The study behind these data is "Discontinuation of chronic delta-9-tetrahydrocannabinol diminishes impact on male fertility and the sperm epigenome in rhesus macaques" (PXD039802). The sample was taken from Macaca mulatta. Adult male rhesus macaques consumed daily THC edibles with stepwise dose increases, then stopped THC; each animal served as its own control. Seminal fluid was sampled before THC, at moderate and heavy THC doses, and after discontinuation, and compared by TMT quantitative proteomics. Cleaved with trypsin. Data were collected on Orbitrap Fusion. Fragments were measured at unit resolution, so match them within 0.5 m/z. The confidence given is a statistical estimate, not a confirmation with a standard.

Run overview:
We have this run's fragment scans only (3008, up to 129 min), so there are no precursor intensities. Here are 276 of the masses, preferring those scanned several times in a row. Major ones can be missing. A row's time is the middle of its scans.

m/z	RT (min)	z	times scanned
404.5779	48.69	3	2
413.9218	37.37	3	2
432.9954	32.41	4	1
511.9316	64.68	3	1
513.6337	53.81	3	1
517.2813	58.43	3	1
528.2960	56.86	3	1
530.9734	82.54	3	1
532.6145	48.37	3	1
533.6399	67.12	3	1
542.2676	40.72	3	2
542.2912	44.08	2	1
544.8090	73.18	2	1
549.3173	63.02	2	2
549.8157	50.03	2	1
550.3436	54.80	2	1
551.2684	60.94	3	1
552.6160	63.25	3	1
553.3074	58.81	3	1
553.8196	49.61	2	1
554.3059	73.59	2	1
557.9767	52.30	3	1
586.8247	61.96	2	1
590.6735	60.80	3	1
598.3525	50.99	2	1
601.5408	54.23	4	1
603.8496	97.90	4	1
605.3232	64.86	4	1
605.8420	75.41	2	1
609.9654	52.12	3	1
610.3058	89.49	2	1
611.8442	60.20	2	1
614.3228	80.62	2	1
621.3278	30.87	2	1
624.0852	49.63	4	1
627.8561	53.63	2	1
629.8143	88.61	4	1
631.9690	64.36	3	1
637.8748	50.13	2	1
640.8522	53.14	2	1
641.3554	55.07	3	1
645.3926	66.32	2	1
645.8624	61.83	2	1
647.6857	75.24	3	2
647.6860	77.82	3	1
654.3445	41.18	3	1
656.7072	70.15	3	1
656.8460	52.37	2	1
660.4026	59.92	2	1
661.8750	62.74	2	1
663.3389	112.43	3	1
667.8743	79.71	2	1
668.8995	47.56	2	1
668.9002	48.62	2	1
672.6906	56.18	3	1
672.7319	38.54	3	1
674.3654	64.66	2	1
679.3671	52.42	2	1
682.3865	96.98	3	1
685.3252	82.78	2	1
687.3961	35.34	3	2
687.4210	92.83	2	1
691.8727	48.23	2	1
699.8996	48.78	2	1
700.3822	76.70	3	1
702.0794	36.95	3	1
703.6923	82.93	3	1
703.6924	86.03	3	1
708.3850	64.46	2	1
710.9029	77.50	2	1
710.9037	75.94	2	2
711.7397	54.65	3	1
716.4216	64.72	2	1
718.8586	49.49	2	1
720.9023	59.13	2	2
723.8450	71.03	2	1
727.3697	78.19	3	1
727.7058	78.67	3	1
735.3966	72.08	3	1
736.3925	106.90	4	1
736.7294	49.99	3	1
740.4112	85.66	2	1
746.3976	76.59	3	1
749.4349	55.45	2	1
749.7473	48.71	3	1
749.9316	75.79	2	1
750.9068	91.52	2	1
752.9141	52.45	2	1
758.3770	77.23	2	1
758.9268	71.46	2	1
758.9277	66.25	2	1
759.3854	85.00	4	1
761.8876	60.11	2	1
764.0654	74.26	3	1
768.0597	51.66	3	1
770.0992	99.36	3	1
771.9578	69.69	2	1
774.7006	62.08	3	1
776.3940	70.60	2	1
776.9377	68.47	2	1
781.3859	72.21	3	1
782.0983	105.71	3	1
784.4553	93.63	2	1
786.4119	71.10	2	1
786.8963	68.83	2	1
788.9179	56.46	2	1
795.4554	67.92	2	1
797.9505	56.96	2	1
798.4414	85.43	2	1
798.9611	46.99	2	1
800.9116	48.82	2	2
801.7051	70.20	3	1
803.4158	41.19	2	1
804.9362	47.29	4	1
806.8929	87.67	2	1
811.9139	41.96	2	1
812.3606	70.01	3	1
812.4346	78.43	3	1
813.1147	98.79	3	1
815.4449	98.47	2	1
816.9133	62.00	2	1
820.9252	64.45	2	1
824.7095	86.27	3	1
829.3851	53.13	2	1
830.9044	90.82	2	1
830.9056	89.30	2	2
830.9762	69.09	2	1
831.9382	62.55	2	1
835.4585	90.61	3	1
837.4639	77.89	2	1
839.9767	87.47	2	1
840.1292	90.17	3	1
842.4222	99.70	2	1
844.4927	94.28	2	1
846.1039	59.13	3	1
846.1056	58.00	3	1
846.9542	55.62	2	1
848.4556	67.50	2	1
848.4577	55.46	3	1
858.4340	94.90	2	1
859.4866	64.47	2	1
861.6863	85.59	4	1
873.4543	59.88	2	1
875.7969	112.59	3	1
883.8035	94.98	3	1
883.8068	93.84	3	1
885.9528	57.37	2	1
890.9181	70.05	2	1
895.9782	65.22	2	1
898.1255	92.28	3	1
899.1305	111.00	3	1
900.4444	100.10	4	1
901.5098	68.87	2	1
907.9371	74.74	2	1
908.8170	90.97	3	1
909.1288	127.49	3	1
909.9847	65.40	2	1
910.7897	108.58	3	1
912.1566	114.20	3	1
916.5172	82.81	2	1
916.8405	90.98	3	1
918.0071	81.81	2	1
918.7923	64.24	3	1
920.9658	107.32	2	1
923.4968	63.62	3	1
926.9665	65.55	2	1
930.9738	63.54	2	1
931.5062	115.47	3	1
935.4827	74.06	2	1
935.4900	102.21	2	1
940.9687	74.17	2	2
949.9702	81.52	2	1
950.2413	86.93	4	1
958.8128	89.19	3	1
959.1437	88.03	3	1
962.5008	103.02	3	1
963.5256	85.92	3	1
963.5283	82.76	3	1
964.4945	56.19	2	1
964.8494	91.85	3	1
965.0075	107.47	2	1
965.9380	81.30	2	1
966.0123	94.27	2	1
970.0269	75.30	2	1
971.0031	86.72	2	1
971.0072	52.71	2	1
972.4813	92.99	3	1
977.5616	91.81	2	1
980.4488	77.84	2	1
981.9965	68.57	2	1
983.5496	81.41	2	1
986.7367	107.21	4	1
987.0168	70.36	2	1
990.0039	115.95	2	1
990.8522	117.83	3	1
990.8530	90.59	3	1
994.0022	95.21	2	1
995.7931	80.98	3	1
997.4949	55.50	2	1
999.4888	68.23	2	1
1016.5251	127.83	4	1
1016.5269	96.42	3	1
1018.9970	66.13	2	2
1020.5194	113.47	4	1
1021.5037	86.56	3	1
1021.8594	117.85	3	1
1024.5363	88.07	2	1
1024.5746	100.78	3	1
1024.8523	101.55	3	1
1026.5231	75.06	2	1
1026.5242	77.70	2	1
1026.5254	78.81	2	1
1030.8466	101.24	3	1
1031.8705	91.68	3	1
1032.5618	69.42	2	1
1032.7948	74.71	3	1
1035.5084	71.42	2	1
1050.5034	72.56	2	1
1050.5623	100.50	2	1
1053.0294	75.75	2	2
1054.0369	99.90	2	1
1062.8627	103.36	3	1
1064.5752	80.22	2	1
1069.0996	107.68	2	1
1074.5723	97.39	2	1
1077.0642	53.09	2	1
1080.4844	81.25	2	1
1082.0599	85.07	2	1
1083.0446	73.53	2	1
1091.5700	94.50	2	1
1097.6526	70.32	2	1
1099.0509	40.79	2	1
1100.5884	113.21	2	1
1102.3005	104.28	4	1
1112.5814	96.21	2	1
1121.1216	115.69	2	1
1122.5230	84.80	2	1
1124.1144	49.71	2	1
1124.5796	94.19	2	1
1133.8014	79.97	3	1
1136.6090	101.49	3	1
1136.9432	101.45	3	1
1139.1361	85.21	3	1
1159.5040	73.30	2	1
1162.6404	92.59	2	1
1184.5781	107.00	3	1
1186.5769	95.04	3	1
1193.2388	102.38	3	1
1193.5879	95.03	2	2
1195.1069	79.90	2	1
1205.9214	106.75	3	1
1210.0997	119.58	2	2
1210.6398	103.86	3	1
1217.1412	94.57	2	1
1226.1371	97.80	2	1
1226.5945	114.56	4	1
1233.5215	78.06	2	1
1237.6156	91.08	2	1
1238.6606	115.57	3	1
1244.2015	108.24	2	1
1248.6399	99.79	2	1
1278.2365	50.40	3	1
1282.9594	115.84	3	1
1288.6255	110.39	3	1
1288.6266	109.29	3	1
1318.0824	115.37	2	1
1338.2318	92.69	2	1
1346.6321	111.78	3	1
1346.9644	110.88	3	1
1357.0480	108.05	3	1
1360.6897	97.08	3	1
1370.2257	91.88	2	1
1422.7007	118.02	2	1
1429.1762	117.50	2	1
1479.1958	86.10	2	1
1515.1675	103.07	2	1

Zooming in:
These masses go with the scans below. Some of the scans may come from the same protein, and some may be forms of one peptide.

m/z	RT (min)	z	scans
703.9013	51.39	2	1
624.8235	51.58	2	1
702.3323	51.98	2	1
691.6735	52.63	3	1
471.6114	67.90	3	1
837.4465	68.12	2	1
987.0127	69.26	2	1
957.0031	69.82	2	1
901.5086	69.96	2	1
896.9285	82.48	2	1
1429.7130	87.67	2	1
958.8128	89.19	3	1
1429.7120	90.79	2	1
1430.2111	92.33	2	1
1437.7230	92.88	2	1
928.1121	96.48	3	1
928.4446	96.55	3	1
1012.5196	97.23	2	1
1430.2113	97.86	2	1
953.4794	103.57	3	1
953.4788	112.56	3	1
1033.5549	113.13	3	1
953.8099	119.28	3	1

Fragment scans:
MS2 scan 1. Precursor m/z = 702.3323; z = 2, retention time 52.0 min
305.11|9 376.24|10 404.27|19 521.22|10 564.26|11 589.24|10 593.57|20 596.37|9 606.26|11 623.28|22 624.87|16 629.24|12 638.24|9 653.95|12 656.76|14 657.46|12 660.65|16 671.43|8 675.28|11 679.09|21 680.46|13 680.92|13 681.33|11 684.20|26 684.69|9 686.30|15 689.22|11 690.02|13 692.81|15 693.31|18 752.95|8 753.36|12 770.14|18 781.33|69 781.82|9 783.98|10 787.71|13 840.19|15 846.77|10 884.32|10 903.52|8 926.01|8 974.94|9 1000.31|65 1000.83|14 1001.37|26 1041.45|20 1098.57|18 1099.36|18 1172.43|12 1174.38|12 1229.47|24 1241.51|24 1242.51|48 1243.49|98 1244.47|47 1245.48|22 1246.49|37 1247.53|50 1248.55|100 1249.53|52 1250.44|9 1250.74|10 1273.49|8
Peaks accounted for: y5 at 623.28, y7 at 840.19, y8 at 1000.31, b1 at 404.27, b2 at 564.26, b4 at 781.33, b6 at 1041.45, b7 at 1098.57, b8 at 1229.47, y5-NH3 at 606.26, a1 at 376.24, a4 at 753.36, precursor-H2O++ at 693.31
Hits:
  [+304.2071]-VC[+57.0215]GC[+57.0215]PYGMR (very high)
Protein: Low-density lipoprotein receptor-related protein 2 (LRP2, A0A5F8ALS4)

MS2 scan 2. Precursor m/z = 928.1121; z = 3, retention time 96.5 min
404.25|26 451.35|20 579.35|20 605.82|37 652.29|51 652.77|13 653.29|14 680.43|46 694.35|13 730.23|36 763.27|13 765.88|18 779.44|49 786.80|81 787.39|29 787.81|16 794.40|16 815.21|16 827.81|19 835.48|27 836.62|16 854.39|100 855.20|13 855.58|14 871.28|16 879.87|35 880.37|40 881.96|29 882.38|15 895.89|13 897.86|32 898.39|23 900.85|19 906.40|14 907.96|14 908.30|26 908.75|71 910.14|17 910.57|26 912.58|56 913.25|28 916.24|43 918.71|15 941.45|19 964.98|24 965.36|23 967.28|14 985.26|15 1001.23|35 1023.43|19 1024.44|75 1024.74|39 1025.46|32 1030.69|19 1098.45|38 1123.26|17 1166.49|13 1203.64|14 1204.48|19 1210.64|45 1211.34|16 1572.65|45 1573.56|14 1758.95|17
Peaks accounted for: y1 at 451.35, y2 at 579.35, y3 at 694.35, y4 at 854.39, y5 at 967.28, y6 at 1024.44, y7 at 1210.64, y7++ at 605.82, b4 at 794.40, b5 at 941.45, b9++ at 730.23, b10 at 1572.65, b10++ at 786.80, b11++ at 880.37, b12++ at 908.75, b13++ at 964.98, b16++ at 1166.49, y4 13C at 855.20, b10 13C at 1573.56
Hits:
  [+304.2071]-TC[+57.0215]VEFDDC[+57.0215]QIWGIC[+57.0215]DQK[+304.2071] (very high)
Protein: Low-density lipoprotein receptor-related protein 2 (LRP2, A0A5F8ALS4)

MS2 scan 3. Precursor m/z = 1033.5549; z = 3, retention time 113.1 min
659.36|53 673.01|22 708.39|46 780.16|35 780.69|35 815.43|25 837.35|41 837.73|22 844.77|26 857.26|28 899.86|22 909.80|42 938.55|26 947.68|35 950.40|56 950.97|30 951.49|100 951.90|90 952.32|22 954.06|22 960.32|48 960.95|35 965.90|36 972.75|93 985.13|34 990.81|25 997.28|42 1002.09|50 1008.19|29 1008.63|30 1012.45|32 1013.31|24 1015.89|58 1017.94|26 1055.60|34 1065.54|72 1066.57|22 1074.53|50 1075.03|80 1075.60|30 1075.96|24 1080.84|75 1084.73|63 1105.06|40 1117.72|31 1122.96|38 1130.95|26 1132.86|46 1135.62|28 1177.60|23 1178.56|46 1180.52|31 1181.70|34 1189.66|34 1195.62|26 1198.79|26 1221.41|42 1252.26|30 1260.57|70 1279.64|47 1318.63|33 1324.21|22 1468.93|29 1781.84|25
Peaks accounted for: y3 at 708.39, y4 at 837.35, y5 at 950.40, y6 at 1065.54, y7 at 1178.56, y8 at 1279.64, y15++ at 1080.84, b6 at 938.55, b8 at 1180.52, b9++ at 659.36, b11++ at 780.69, b13++ at 909.80, b14++ at 960.32, b16++ at 1075.03, b17++ at 1130.95, b18++ at 1195.62, b19++ at 1260.57, b20++ at 1324.21, b15-H2O++ at 1008.19, y6 13C at 1066.57
Hits:
  [+304.2071]-TLFTGNLEHLEC[+57.0215]VTLDIEEQK[+304.2071] with an M+1 precursor (very high)
Protein: Low-density lipoprotein receptor-related protein 2 (LRP2, A0A5F8ALS4)

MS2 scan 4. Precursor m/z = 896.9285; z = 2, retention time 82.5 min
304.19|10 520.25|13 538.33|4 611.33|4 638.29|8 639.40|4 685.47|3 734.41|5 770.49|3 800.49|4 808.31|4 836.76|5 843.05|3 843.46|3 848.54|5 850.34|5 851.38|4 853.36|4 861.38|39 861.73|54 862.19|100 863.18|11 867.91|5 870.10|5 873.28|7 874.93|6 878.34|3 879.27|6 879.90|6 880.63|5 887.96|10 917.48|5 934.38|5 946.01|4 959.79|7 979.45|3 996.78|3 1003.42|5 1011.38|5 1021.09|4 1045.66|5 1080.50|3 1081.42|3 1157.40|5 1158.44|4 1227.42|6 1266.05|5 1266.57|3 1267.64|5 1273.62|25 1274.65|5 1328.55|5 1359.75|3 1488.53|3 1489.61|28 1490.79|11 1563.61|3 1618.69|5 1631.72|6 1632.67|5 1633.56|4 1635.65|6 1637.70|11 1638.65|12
Peaks accounted for: y2 at 304.19, y4 at 520.25, y9 at 1080.50, y10 at 1227.42, y11 at 1328.55, b4 at 770.49, b5 at 917.48, b6 at 1045.66, b8 at 1273.62, b10 at 1489.61, b11 at 1618.69, a2 at 538.33, a3 at 685.47, precursor-H2O++ at 887.96, b8 13C at 1274.65, b10 13C at 1490.79
Hits:
  [+304.2071]-C[+57.0215]TFGFQLDTDER (very high)
Protein: Low-density lipoprotein receptor-related protein 2 (LRP2, A0A5F8ALS4)

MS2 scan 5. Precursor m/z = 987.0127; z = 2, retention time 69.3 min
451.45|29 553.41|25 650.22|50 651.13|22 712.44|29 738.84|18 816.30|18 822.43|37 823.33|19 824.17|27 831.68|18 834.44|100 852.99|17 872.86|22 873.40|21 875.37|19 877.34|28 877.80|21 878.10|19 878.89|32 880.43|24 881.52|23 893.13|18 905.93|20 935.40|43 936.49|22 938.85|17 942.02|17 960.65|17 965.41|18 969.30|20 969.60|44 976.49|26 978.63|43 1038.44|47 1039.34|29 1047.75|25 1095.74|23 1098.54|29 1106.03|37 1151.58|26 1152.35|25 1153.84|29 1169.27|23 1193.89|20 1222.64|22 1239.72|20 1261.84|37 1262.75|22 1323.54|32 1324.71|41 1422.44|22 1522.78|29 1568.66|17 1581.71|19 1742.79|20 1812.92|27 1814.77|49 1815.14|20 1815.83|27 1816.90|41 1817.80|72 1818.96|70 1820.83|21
Peaks accounted for: y1 at 451.45, y3 at 712.44, y4 at 875.37, y5 at 1038.44, y6 at 1151.58, y7 at 1222.64, y8 at 1323.54, b3 at 650.22, b5 at 822.43, b6 at 935.40, b7 at 1098.54, b8 at 1261.84, b10 at 1522.78, b3 13C at 651.13, b5 13C at 823.33, b6 13C at 936.49, y5 13C at 1039.34, b8 13C at 1262.75
Hits:
  [+304.2071]-TEDTALYYC[+57.0215]TK[+304.2071] (very high)
Protein: a variant or close relative of Ig-like domain-containing protein (EGK_21453, G8F172)

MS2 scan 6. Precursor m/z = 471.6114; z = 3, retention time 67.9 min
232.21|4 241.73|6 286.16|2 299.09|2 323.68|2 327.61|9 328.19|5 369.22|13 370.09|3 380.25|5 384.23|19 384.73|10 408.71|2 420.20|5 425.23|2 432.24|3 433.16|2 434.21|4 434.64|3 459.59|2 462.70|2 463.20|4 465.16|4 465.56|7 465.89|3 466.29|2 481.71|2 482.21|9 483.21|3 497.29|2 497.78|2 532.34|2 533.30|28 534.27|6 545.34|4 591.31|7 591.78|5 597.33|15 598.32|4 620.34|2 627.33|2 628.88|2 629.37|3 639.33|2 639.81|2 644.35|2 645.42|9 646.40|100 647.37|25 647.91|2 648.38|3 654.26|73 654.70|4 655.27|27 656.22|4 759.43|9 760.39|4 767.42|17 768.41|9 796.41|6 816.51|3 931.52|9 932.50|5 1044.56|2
Peaks accounted for: y2 at 232.21, y3 at 369.22, y4 at 482.21, y4++ at 241.73, y5 at 597.33, y5++ at 299.09, y6 at 654.26, y6++ at 327.61, y7 at 767.42, y7++ at 384.23, y9++ at 497.29, b1 at 420.20, b2 at 533.30, b3 at 646.40, b4 at 759.43, b5 at 816.51, b5++ at 408.71, b6 at 931.52, b8++ at 591.31, y3 13C at 370.09, y4 13C at 483.21, b2 13C at 534.27, y5 13C at 598.32, b3 13C at 647.37, b4 13C at 760.39, y7 13C at 768.41, b6 13C at 932.50
Hits:
  [+304.2071]-DLLIGDIHGR (very high)
Protein: Low-density lipoprotein receptor-related protein 2 (LRP2, A0A5F8ALS4)

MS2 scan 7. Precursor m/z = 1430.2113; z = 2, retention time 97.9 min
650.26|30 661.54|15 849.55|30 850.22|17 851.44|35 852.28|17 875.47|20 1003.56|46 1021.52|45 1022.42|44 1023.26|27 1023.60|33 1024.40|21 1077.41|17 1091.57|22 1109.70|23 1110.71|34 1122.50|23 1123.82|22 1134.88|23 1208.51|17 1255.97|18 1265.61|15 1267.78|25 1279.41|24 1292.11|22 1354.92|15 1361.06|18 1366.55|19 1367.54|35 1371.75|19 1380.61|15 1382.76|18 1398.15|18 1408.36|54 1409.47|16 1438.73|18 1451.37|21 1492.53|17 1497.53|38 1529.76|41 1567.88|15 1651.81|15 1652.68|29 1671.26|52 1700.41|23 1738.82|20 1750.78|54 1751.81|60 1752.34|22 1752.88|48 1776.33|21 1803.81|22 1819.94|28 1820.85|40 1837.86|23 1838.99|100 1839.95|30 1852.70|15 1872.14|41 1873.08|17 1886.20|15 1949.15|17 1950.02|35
Peaks accounted for: no assignments
Hits: unknown

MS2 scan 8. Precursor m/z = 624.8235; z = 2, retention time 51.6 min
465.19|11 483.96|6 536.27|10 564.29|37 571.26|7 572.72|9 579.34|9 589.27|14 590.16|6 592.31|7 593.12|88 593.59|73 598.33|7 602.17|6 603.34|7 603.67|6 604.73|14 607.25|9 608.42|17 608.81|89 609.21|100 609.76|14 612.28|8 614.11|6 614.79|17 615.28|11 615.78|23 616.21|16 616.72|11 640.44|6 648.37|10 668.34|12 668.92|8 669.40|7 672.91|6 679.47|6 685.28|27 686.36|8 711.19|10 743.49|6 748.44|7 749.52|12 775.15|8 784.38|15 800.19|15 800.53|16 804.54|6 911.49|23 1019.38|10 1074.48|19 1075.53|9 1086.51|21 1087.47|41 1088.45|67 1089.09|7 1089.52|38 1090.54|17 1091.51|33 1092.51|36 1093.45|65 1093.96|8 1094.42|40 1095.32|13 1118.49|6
Peaks accounted for: y5 at 685.28, y6 at 784.38, b1 at 465.19, b2 at 564.29, b4 at 748.44, b5 at 911.49, b6 at 1074.48, y4-NH3 at 571.26, a2 at 536.27, precursor-H2O++ at 615.78, y5 13C at 686.36, b6 13C at 1075.53
Hits:
  [+304.2071]-C[+57.0215]VPSYYR (high)
Protein: Low-density lipoprotein receptor-related protein 2 (LRP2, A0A5F8ALS4)

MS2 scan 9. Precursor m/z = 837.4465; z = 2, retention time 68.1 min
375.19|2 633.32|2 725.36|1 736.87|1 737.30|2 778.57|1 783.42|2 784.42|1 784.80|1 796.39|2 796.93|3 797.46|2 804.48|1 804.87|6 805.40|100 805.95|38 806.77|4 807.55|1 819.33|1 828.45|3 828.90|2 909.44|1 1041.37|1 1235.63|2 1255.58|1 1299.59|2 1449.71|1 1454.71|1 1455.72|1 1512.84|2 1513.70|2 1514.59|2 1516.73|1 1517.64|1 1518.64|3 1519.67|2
Peaks accounted for: y3 at 375.19, b4 at 796.39, b5 at 909.44, b8 at 1299.59, precursor-H2O++ at 828.45
Hits:
  [+304.2071]-NTLYLQM[+15.9949]DSLR (high)
Protein: a variant or close relative of Ig-like domain-containing protein (EGK_21453, G8F172)

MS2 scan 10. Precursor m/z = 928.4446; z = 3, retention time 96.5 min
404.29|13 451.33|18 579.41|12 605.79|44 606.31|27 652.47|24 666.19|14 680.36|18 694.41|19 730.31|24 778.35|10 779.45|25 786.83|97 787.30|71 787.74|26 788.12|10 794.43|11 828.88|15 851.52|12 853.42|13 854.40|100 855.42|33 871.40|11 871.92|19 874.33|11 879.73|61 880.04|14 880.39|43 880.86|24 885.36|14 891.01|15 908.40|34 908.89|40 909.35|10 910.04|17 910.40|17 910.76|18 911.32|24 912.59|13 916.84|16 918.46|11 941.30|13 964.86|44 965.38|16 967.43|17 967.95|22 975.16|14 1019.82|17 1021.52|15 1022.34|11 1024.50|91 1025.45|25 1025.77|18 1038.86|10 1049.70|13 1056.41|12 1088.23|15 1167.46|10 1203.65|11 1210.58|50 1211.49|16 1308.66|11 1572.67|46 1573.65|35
Peaks accounted for: y1 at 451.33, y2 at 579.41, y3 at 694.41, y4 at 854.40, y5 at 967.43, y6 at 1024.50, y7 at 1210.58, y7++ at 605.79, b4 at 794.43, b5 at 941.30, b6 at 1056.41, b8++ at 666.19, b9++ at 730.31, b10 at 1572.67, b10++ at 786.83, b11++ at 879.73, b12++ at 908.89, b13++ at 964.86, y12-H2O++ at 912.59, y4 13C at 855.42, y6 13C at 1025.45, y7 13C at 1211.49, b10 13C at 1573.65
Hits:
  [+304.2071]-TC[+57.0215]VEFDDC[+57.0215]QIWGIC[+57.0215]DQK[+304.2071] with an M+1 precursor (very high)
Protein: Low-density lipoprotein receptor-related protein 2 (LRP2, A0A5F8ALS4)

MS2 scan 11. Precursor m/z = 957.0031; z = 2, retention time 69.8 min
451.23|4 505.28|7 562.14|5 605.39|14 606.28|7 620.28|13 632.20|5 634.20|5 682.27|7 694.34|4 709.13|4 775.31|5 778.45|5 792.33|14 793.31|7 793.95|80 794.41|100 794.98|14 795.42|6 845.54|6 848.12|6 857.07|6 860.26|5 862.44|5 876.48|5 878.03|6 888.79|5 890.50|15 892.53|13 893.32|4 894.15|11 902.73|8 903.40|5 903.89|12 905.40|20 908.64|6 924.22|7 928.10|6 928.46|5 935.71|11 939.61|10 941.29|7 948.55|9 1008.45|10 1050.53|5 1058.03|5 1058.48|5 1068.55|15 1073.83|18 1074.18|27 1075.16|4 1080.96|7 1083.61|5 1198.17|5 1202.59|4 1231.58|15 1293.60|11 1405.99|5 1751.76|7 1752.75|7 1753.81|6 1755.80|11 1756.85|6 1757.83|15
Peaks accounted for: y1 at 451.23, y3 at 682.27, y4 at 845.54, y5 at 1008.45, y8 at 1293.60, b3 at 620.28, b5 at 792.33, b6 at 905.40, b7 at 1068.55, b8 at 1231.58, b5-NH3 at 775.31, b7-H2O at 1050.53, b5 13C at 793.31
Hits:
  [+304.2071]-AEDTALYYC[+57.0215]AK[+304.2071] (high)
Protein: a variant or close relative of Ig-like domain-containing protein (EGK_21453, G8F172)

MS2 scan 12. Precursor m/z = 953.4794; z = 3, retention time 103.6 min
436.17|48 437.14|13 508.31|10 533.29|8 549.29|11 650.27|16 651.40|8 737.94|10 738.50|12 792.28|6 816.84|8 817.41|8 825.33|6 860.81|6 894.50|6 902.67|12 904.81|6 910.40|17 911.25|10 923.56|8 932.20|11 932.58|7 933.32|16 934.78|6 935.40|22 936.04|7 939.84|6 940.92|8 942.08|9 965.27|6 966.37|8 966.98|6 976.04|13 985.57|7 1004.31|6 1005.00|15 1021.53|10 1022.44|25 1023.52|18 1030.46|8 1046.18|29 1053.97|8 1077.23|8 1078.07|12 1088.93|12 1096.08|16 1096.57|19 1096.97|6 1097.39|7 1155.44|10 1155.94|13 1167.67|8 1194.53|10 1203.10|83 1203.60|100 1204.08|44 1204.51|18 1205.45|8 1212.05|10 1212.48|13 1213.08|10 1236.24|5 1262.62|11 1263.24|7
Peaks accounted for: y3 at 436.17, y4 at 549.29, y5 at 650.27, y8 at 965.27, y9 at 1022.44, b2 at 533.29, b4 at 792.28, b6 at 1021.53, b17++ at 1005.00, b20++ at 1155.94, b21++ at 1212.48, b13-H2O++ at 816.84, b19-H2O++ at 1096.08, b21-H2O++ at 1203.10, b22++ or y12-NH3 at 1262.62, y3 13C at 437.14, y5 13C at 651.40, y9 13C at 1023.52
Hits:
  [+304.2071]-DIQMTQSPSSLSASVGDTVTITC[+57.0215]R (high)
Protein: a variant or close relative of IGKV1-25*01 (IGKV1-25, A0AA48P8S7)

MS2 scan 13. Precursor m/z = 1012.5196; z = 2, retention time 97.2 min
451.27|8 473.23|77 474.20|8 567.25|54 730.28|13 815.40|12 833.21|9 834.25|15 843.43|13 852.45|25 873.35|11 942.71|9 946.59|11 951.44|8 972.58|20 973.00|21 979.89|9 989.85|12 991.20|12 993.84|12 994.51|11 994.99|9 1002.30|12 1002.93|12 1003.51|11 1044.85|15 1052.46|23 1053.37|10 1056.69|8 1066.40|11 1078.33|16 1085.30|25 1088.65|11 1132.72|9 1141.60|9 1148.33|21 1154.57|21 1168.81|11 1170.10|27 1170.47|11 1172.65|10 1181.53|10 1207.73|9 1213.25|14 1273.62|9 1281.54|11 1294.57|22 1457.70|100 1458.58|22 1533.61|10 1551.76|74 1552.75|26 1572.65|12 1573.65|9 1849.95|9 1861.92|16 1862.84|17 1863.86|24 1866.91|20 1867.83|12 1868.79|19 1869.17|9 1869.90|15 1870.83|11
Peaks accounted for: y4 at 473.23, y7 at 852.45, y8 at 951.44, y9 at 1052.46, y10 at 1181.53, y11 at 1294.57, y12 at 1457.70, y13 at 1572.65, b2 at 567.25, b3 at 730.28, b4 at 843.43, b5 at 972.58, b7 at 1172.65, b8 at 1273.62, b10 at 1551.76, b13 at 1849.95, b7-H2O at 1154.57, a4 at 815.40, y4 13C at 474.20, y9 13C at 1053.37, y12 13C at 1458.58, b10 13C at 1552.75, y13 13C at 1573.65
Hits:
  [+304.2071]-FDYIETVTYDGIQR (very high)
Protein: Low-density lipoprotein receptor-related protein 2 (LRP2, A0A5F8ALS4)

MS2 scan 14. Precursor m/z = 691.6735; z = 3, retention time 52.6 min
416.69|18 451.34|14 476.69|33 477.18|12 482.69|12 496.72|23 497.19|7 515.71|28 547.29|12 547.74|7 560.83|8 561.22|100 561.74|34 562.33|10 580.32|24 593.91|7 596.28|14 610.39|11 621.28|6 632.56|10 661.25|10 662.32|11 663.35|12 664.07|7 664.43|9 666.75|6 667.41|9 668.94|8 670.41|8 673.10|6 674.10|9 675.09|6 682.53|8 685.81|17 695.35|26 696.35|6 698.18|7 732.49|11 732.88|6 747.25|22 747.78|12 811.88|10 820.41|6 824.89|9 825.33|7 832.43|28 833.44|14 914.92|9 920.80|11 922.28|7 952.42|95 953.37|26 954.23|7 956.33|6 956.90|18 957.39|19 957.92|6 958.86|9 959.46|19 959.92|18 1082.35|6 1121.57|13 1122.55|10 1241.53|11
Peaks accounted for: y1 at 451.34, y2 at 580.32, y5 at 952.42, y5++ at 476.69, y7 at 1241.53, y7++ at 621.28, b3 at 596.28, b5 at 832.43, b5++ at 416.69, b6++ at 496.72, b7 at 1121.57, b7++ at 561.22, b10++ at 747.25, b11++ at 811.88, a4 at 667.41, y3 or b4 at 695.35, precursor-H2O+++ at 685.81, b5 13C at 833.44, y5 13C at 953.37, b7 13C at 1122.55
Hits:
  [+304.2071]-GSFVHC[+57.0215]EPC[+57.0215]DEK[+304.2071] (very high)
Protein: Insulin-like growth factor-binding protein 5 (IGFBP5, F6YKJ0)

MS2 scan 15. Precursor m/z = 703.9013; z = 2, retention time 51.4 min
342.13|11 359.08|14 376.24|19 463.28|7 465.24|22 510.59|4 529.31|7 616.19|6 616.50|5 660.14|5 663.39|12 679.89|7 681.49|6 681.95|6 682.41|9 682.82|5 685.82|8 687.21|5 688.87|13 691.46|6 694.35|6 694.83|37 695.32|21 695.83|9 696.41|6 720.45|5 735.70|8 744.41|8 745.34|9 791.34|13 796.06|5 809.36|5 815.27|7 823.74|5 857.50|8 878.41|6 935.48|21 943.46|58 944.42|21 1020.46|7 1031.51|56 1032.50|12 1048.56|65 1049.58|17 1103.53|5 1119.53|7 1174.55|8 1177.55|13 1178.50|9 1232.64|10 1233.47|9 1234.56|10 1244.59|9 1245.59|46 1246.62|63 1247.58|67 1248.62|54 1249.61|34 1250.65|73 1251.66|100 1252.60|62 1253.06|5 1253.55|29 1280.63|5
Peaks accounted for: y3 at 359.08, y5 at 529.31, y6 at 616.19, y7 at 744.41, y8 at 857.50, y10 at 1031.51, b1 at 376.24, b2 at 463.28, b4 at 663.39, b5 at 791.34, b6 at 878.41, b7 at 935.48, b8 at 1048.56, b10 at 1232.64, y3-NH3 at 342.13, precursor-H2O++ at 694.83, y10 13C at 1032.50, b8 13C at 1049.58, b10 13C at 1233.47
Hits:
  [+304.2071]-ASSLQSGIPSR (very high)
Protein: a variant or close relative of IGKV1-25*01 (IGKV1-25, A0AA48P8S7)

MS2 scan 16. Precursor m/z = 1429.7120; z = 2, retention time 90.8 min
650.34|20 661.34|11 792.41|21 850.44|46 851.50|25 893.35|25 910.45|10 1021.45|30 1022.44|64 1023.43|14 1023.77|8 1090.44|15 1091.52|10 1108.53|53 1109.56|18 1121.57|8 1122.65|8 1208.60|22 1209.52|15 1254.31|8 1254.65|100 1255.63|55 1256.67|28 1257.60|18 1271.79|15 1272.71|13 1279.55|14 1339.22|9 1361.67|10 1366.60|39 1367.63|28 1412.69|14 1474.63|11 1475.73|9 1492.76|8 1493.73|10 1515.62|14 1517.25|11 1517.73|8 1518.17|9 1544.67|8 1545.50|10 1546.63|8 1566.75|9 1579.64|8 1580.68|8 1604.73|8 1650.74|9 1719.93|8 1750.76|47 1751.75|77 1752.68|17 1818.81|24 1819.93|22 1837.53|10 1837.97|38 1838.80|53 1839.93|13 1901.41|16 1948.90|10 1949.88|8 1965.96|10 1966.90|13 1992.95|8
Same neutral mass as scan 12, in a different charge state, but 13 min earlier. Shared peaks include that scan's b4, b6, y5 and y9.
Peaks accounted for: y5 at 650.34, y7 at 850.44, y9 at 1022.44, y10 at 1121.57, y11 at 1208.60, y12 at 1279.55, y13 at 1366.60, y15 at 1566.75, y17 at 1750.76, y18 at 1837.97, y19 at 1965.96, b3 at 661.34, b4 at 792.41, b5 at 893.35, b6 at 1021.45, b7 at 1108.53, b11 at 1492.76, b12 at 1579.64, b13 at 1650.74, y19-NH3 at 1948.90, b10-H2O at 1361.67, b11-H2O at 1474.63, b14-H2O at 1719.93, b15-H2O at 1818.81, b7-H2O or y21-H2O++ at 1090.44, y7 13C at 851.50, y9 13C at 1023.43, b7 13C at 1109.56, y11 13C at 1209.52, y13 13C at 1367.63, b12 13C at 1580.68, b15-H2O 13C at 1819.93, y18 13C at 1838.80, y19-NH3 13C at 1949.88, y19 13C at 1966.90
Hits:
  [+304.2071]-DIQMTQSPSSLSASVGDTVTITC[+57.0215]R (very high)
Protein: a variant or close relative of IGKV1-25*01 (IGKV1-25, A0AA48P8S7)

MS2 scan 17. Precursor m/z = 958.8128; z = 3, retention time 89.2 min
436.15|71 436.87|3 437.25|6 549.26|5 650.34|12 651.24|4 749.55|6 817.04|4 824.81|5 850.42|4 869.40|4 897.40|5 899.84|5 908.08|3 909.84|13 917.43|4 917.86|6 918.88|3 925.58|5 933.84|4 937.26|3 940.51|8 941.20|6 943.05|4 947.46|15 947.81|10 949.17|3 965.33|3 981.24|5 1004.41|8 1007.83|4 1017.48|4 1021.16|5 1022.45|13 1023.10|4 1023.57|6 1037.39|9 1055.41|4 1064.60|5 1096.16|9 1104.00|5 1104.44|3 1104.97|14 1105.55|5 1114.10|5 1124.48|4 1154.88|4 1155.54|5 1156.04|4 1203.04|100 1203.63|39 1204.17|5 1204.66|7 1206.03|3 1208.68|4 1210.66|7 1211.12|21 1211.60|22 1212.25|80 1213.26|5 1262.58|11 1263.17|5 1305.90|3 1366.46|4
Relative to scan 12, this peptide measures about 16.00 Da heavier. The peaks in common include that scan's y3, y4, y5, y8 and y9. Shifted by that mass: scan 12's b6 to 1037.39.
Peaks accounted for: y3 at 436.15, y4 at 549.26, y5 at 650.34, y6 at 749.55, y7 at 850.42, y8 at 965.33, y9 at 1022.45, y11 at 1208.68, b6 at 1037.39, b7 at 1124.48, y8-H2O at 947.46, y12-NH3 at 1262.58, b8-H2O at 1203.63, b21-H2O++ at 1211.12, y5 13C at 651.24
Hits:
  [+304.2071]-DIQM[+15.9949]TQSPSSLSASVGDTVTITC[+57.0215]R (very high)
Protein: a variant or close relative of IGKV1-25*01 (IGKV1-25, A0AA48P8S7)

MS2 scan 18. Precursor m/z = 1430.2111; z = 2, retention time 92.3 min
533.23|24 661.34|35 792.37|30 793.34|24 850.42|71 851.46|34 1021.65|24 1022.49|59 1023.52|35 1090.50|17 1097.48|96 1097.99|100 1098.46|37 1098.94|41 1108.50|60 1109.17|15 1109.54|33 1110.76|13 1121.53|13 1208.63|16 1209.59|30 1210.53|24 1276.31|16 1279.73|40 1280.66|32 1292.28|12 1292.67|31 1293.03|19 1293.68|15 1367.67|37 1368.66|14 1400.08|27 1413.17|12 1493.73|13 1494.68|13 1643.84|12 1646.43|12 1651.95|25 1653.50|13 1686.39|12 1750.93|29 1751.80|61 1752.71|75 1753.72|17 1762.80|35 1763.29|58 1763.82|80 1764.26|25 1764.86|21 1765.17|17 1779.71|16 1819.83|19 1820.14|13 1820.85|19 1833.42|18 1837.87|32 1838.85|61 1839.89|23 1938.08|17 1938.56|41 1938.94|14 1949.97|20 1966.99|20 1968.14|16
Peaks accounted for: no assignments
Hits: none found

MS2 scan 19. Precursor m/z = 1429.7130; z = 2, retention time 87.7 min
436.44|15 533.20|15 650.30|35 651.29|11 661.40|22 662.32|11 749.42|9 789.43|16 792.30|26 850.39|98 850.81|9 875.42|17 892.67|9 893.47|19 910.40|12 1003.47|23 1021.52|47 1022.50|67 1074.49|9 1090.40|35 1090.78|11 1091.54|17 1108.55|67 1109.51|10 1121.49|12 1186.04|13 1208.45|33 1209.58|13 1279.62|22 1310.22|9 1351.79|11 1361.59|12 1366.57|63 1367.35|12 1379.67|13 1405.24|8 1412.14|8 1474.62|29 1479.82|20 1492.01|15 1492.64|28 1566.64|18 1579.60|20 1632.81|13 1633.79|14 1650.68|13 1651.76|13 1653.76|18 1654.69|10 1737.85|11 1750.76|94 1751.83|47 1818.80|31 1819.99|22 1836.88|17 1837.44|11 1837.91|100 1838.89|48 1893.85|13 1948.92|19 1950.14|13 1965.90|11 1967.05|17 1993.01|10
Same precursor as scan 16, but 3 min earlier. The peaks in common include scan 16's y10, y11, y12, y13, y15, y17, y18 and y19.
Peaks accounted for: y5 at 650.30, y6 at 749.42, y7 at 850.39, y9 at 1022.50, y10 at 1121.49, y11 at 1208.45, y12 at 1279.62, y13 at 1366.57, y14 at 1479.82, y15 at 1566.64, y16 at 1653.76, y17 at 1750.76, y18 at 1837.91, y19 at 1965.90, b2 at 533.20, b3 at 661.40, b4 at 792.30, b5 at 893.47, b6 at 1021.52, b7 at 1108.55, b10 at 1379.67, b11 at 1492.64, b13 at 1650.68, b14 at 1737.85, b15 at 1836.88, b16 at 1893.85, y19-NH3 at 1948.92, b5-H2O at 875.42, b6-H2O at 1003.47, b10-H2O at 1361.59, b13-H2O at 1632.81, b13-NH3 at 1633.79, b15-H2O at 1818.80, b7-H2O or y21-H2O++ at 1090.40, y5 13C at 651.29, b3 13C at 662.32, b7 13C at 1109.51, y11 13C at 1209.58, b13 13C at 1651.76, y16 13C at 1654.69, y17 13C at 1751.83, b15-H2O 13C at 1819.99, y18 13C at 1838.89
Hits:
  [+304.2071]-DIQMTQSPSSLSASVGDTVTITC[+57.0215]R (very high)
Protein: a variant or close relative of IGKV1-25*01 (IGKV1-25, A0AA48P8S7)

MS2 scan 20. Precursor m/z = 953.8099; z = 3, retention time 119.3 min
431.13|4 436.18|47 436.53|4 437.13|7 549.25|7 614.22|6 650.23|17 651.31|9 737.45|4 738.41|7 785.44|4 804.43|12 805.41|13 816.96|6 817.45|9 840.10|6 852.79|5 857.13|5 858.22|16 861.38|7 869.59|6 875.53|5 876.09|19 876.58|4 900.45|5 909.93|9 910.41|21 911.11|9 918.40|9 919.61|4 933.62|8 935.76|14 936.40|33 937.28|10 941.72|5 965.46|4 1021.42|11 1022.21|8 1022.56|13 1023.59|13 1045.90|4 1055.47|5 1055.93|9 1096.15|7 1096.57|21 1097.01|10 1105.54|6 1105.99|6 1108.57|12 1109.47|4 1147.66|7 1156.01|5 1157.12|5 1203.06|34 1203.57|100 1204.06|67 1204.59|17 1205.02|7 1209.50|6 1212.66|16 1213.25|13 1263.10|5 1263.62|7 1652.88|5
Peaks accounted for: y3 at 436.18, y4 at 549.25, y5 at 650.23, y8 at 965.46, y17++ at 876.09, b18++ at 1055.93, b19++ at 1105.54, b21++ at 1212.66, b22++ at 1263.10, b5-H2O at 875.53, b13-H2O++ at 817.45, b19-H2O++ at 1096.57, b21-H2O++ at 1203.57, y18-H2O++ or b15-H2O++ at 910.41, y9 or b6 at 1022.56, y5 13C at 651.31
Hits:
  [+304.2071]-DIQMTQ[+0.9840]SPSSLSASVGDTVTITC[+57.0215]R (very low)
  [+304.2071]-DIQMTQSPSSLSASVGDTVTITC[+57.0215]R with an M+1 precursor (very low)
  [+304.2071]-DIQ[+0.9840]MTQSPSSLSASVGDTVTITC[+57.0215]R (very low)
Protein: a variant or close relative of IGKV1-25*01 (IGKV1-25, A0AA48P8S7), if the peptide is right

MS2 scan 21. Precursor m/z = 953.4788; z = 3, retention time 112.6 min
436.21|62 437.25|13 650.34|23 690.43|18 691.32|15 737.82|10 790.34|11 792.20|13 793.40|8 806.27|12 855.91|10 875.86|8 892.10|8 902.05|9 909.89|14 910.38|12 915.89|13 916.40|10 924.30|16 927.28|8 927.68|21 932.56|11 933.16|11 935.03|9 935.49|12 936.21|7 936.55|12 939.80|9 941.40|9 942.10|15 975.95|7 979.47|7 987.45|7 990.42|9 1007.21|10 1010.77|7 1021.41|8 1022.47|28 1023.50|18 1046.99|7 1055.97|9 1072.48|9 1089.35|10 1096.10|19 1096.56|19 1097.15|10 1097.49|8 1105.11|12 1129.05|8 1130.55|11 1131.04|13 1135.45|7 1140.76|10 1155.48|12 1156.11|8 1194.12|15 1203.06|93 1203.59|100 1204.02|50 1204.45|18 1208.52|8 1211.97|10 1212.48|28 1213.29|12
The same precursor as scan 12, but 9 min later. Shared peaks include that scan's b6, b21++, y3, y5 and y9.
Peaks accounted for: y3 at 436.21, y5 at 650.34, y9 at 1022.47, y11 at 1208.52, y17++ at 875.86, b6 at 1021.41, b12++ at 790.34, b19++ at 1105.11, b21++ at 1212.48, b21-H2O++ at 1203.59, y3 13C at 437.25, y9 13C at 1023.50
Hits:
  [+304.2071]-DIQMTQSPSSLSASVGDTVTITC[+57.0215]R (high)
Protein: a variant or close relative of IGKV1-25*01 (IGKV1-25, A0AA48P8S7)

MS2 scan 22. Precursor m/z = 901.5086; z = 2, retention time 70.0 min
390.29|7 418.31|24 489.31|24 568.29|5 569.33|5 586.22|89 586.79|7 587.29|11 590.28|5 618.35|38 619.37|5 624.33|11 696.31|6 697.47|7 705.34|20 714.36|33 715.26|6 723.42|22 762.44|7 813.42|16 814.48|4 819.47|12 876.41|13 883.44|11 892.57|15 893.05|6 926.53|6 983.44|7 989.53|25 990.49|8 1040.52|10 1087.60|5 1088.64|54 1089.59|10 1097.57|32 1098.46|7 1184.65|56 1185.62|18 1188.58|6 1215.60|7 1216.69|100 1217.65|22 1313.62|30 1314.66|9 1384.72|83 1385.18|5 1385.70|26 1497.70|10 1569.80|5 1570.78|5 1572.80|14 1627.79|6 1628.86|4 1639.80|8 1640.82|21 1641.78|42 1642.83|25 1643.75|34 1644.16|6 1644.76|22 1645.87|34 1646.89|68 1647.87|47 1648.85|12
Peaks accounted for: y6 at 586.22, y7 at 714.36, y8 at 813.42, y9 at 926.53, y10 at 983.44, y11 at 1040.52, y12 at 1097.57, y13 at 1184.65, y14 at 1313.62, y15 at 1384.72, b1 at 418.31, b3 at 618.35, b4 at 705.34, b5 at 762.44, b6 at 819.47, b7 at 876.41, b8 at 989.53, b9 at 1088.64, b10 at 1216.69, b15 at 1627.79, y6-H2O at 568.29, y6-NH3 at 569.33, y7-H2O at 696.31, y7-NH3 at 697.47, b14-NH3 at 1497.70, a1 at 390.29, a3 at 590.28, a10 at 1188.58, b2 or y5 at 489.31, precursor-H2O++ at 892.57, b3 13C at 619.37, y7 13C at 715.26, y8 13C at 814.48, b8 13C at 990.49, b9 13C at 1089.59, y12 13C at 1098.46, y13 13C at 1185.62, b10 13C at 1217.65, y14 13C at 1314.66, b15 13C at 1628.86
Hits:
  [+304.2071]-LAESGGGLVQPGGSLR (very high)
Protein: a variant or close relative of Ig-like domain-containing protein (EGK_21453, G8F172)

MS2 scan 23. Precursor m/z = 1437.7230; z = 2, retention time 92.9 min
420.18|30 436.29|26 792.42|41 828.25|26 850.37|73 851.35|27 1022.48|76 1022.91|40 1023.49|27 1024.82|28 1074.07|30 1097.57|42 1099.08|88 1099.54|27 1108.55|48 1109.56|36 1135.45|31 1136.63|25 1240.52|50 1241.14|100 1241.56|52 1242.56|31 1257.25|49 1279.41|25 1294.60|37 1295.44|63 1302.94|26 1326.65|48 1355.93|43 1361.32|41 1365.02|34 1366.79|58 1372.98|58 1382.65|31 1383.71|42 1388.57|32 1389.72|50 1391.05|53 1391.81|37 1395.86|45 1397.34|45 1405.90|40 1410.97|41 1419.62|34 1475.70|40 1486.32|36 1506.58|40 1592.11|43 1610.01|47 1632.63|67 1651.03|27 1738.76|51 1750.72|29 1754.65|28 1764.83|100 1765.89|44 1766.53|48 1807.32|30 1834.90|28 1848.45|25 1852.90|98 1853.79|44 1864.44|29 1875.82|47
Same neutral mass as scan 17, at another charge, but 4 min later. Shared peaks include scan 17's y3, y7 and y9.
Peaks accounted for: y3 at 436.29, y7 at 850.37, y9 at 1022.48, y12 at 1279.41, y13 at 1366.79, y17 at 1750.72, b1 at 420.18, b10 at 1395.86, b15 at 1852.90, b15-H2O at 1834.90, y7 13C at 851.35, b15 13C at 1853.79
Hits:
  [+304.2071]-DIQM[+15.9949]TQSPSSLSASVGDTVTITC[+57.0215]R (moderate)
  [+304.2071]-DIQMTQSP[+15.9949]SSLSASVGDTVTITC[+57.0215]R (very low)
Positional isomers that this scan does not fully resolve.
Protein: a variant or close relative of IGKV1-25*01 (IGKV1-25, A0AA48P8S7)

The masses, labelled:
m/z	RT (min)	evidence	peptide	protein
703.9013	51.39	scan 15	[+304.2071]-ASSLQSGIPSR	a variant or close relative of IGKV1-25
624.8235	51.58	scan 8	[+304.2071]-C[+57.0215]VPSYYR	LRP2
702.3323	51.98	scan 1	[+304.2071]-VC[+57.0215]GC[+57.0215]PYGMR	LRP2
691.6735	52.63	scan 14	[+304.2071]-GSFVHC[+57.0215]EPC[+57.0215]DEK[+304.2071]	IGFBP5
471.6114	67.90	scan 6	[+304.2071]-DLLIGDIHGR	LRP2
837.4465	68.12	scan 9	[+304.2071]-NTLYLQM[+15.9949]DSLR	a variant or close relative of Ig-like domain-containing protein (G8F172)
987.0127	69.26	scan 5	[+304.2071]-TEDTALYYC[+57.0215]TK[+304.2071]	a variant or close relative of Ig-like domain-containing protein (G8F172)
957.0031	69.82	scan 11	[+304.2071]-AEDTALYYC[+57.0215]AK[+304.2071]	a variant or close relative of Ig-like domain-containing protein (G8F172)
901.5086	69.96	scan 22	[+304.2071]-LAESGGGLVQPGGSLR	a variant or close relative of Ig-like domain-containing protein (G8F172)
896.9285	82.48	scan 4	[+304.2071]-C[+57.0215]TFGFQLDTDER	LRP2
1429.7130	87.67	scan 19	[+304.2071]-DIQMTQSPSSLSASVGDTVTITC[+57.0215]R	a variant or close relative of IGKV1-25
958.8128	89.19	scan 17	[+304.2071]-DIQM[+15.9949]TQSPSSLSASVGDTVTITC[+57.0215]R	a variant or close relative of IGKV1-25
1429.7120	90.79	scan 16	[+304.2071]-DIQMTQSPSSLSASVGDTVTITC[+57.0215]R	a variant or close relative of IGKV1-25
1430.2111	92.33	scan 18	unknown	-
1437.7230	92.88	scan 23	[+304.2071]-DIQM[+15.9949]TQSPSSLSASVGDTVTITC[+57.0215]R (site uncertain)	a variant or close relative of IGKV1-25
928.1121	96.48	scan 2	[+304.2071]-TC[+57.0215]VEFDDC[+57.0215]QIWGIC[+57.0215]DQK[+304.2071]	LRP2
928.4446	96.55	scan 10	[+304.2071]-TC[+57.0215]VEFDDC[+57.0215]QIWGIC[+57.0215]DQK[+304.2071] with an M+1 precursor	LRP2
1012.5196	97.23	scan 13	[+304.2071]-FDYIETVTYDGIQR	LRP2
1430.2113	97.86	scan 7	unknown	-
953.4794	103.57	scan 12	[+304.2071]-DIQMTQSPSSLSASVGDTVTITC[+57.0215]R	a variant or close relative of IGKV1-25
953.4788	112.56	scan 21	[+304.2071]-DIQMTQSPSSLSASVGDTVTITC[+57.0215]R	a variant or close relative of IGKV1-25
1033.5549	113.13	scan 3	[+304.2071]-TLFTGNLEHLEC[+57.0215]VTLDIEEQK[+304.2071] with an M+1 precursor	LRP2
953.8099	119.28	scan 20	[+304.2071]-DIQMTQ[+0.9840]SPSSLSASVGDTVTITC[+57.0215]R (only a guess)	a variant or close relative of IGKV1-25, if the peptide is right

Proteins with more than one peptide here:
- Scans 1, 2, 3, 4, 6, 8, 10 and 13: 7 peptides of Low-density lipoprotein receptor-related protein 2 (LRP2, A0A5F8ALS4). These scans cover residues 345-361, 403-412, 578-591, 691-702, 997-1005, 1038-1044 and 1917-1937 of its 4660 residues.
- Scans 5, 9, 11 and 22: 4 peptides of Ig-like domain-containing protein (EGK_21453, G8F172) or of its close relatives.
- Scans 12, 15, 16, 17, 19, 21 and 23: 2 peptides of IGKV1-25*01 (IGKV1-25, A0AA48P8S7) or of its close relatives. Scan 20 may belong here too.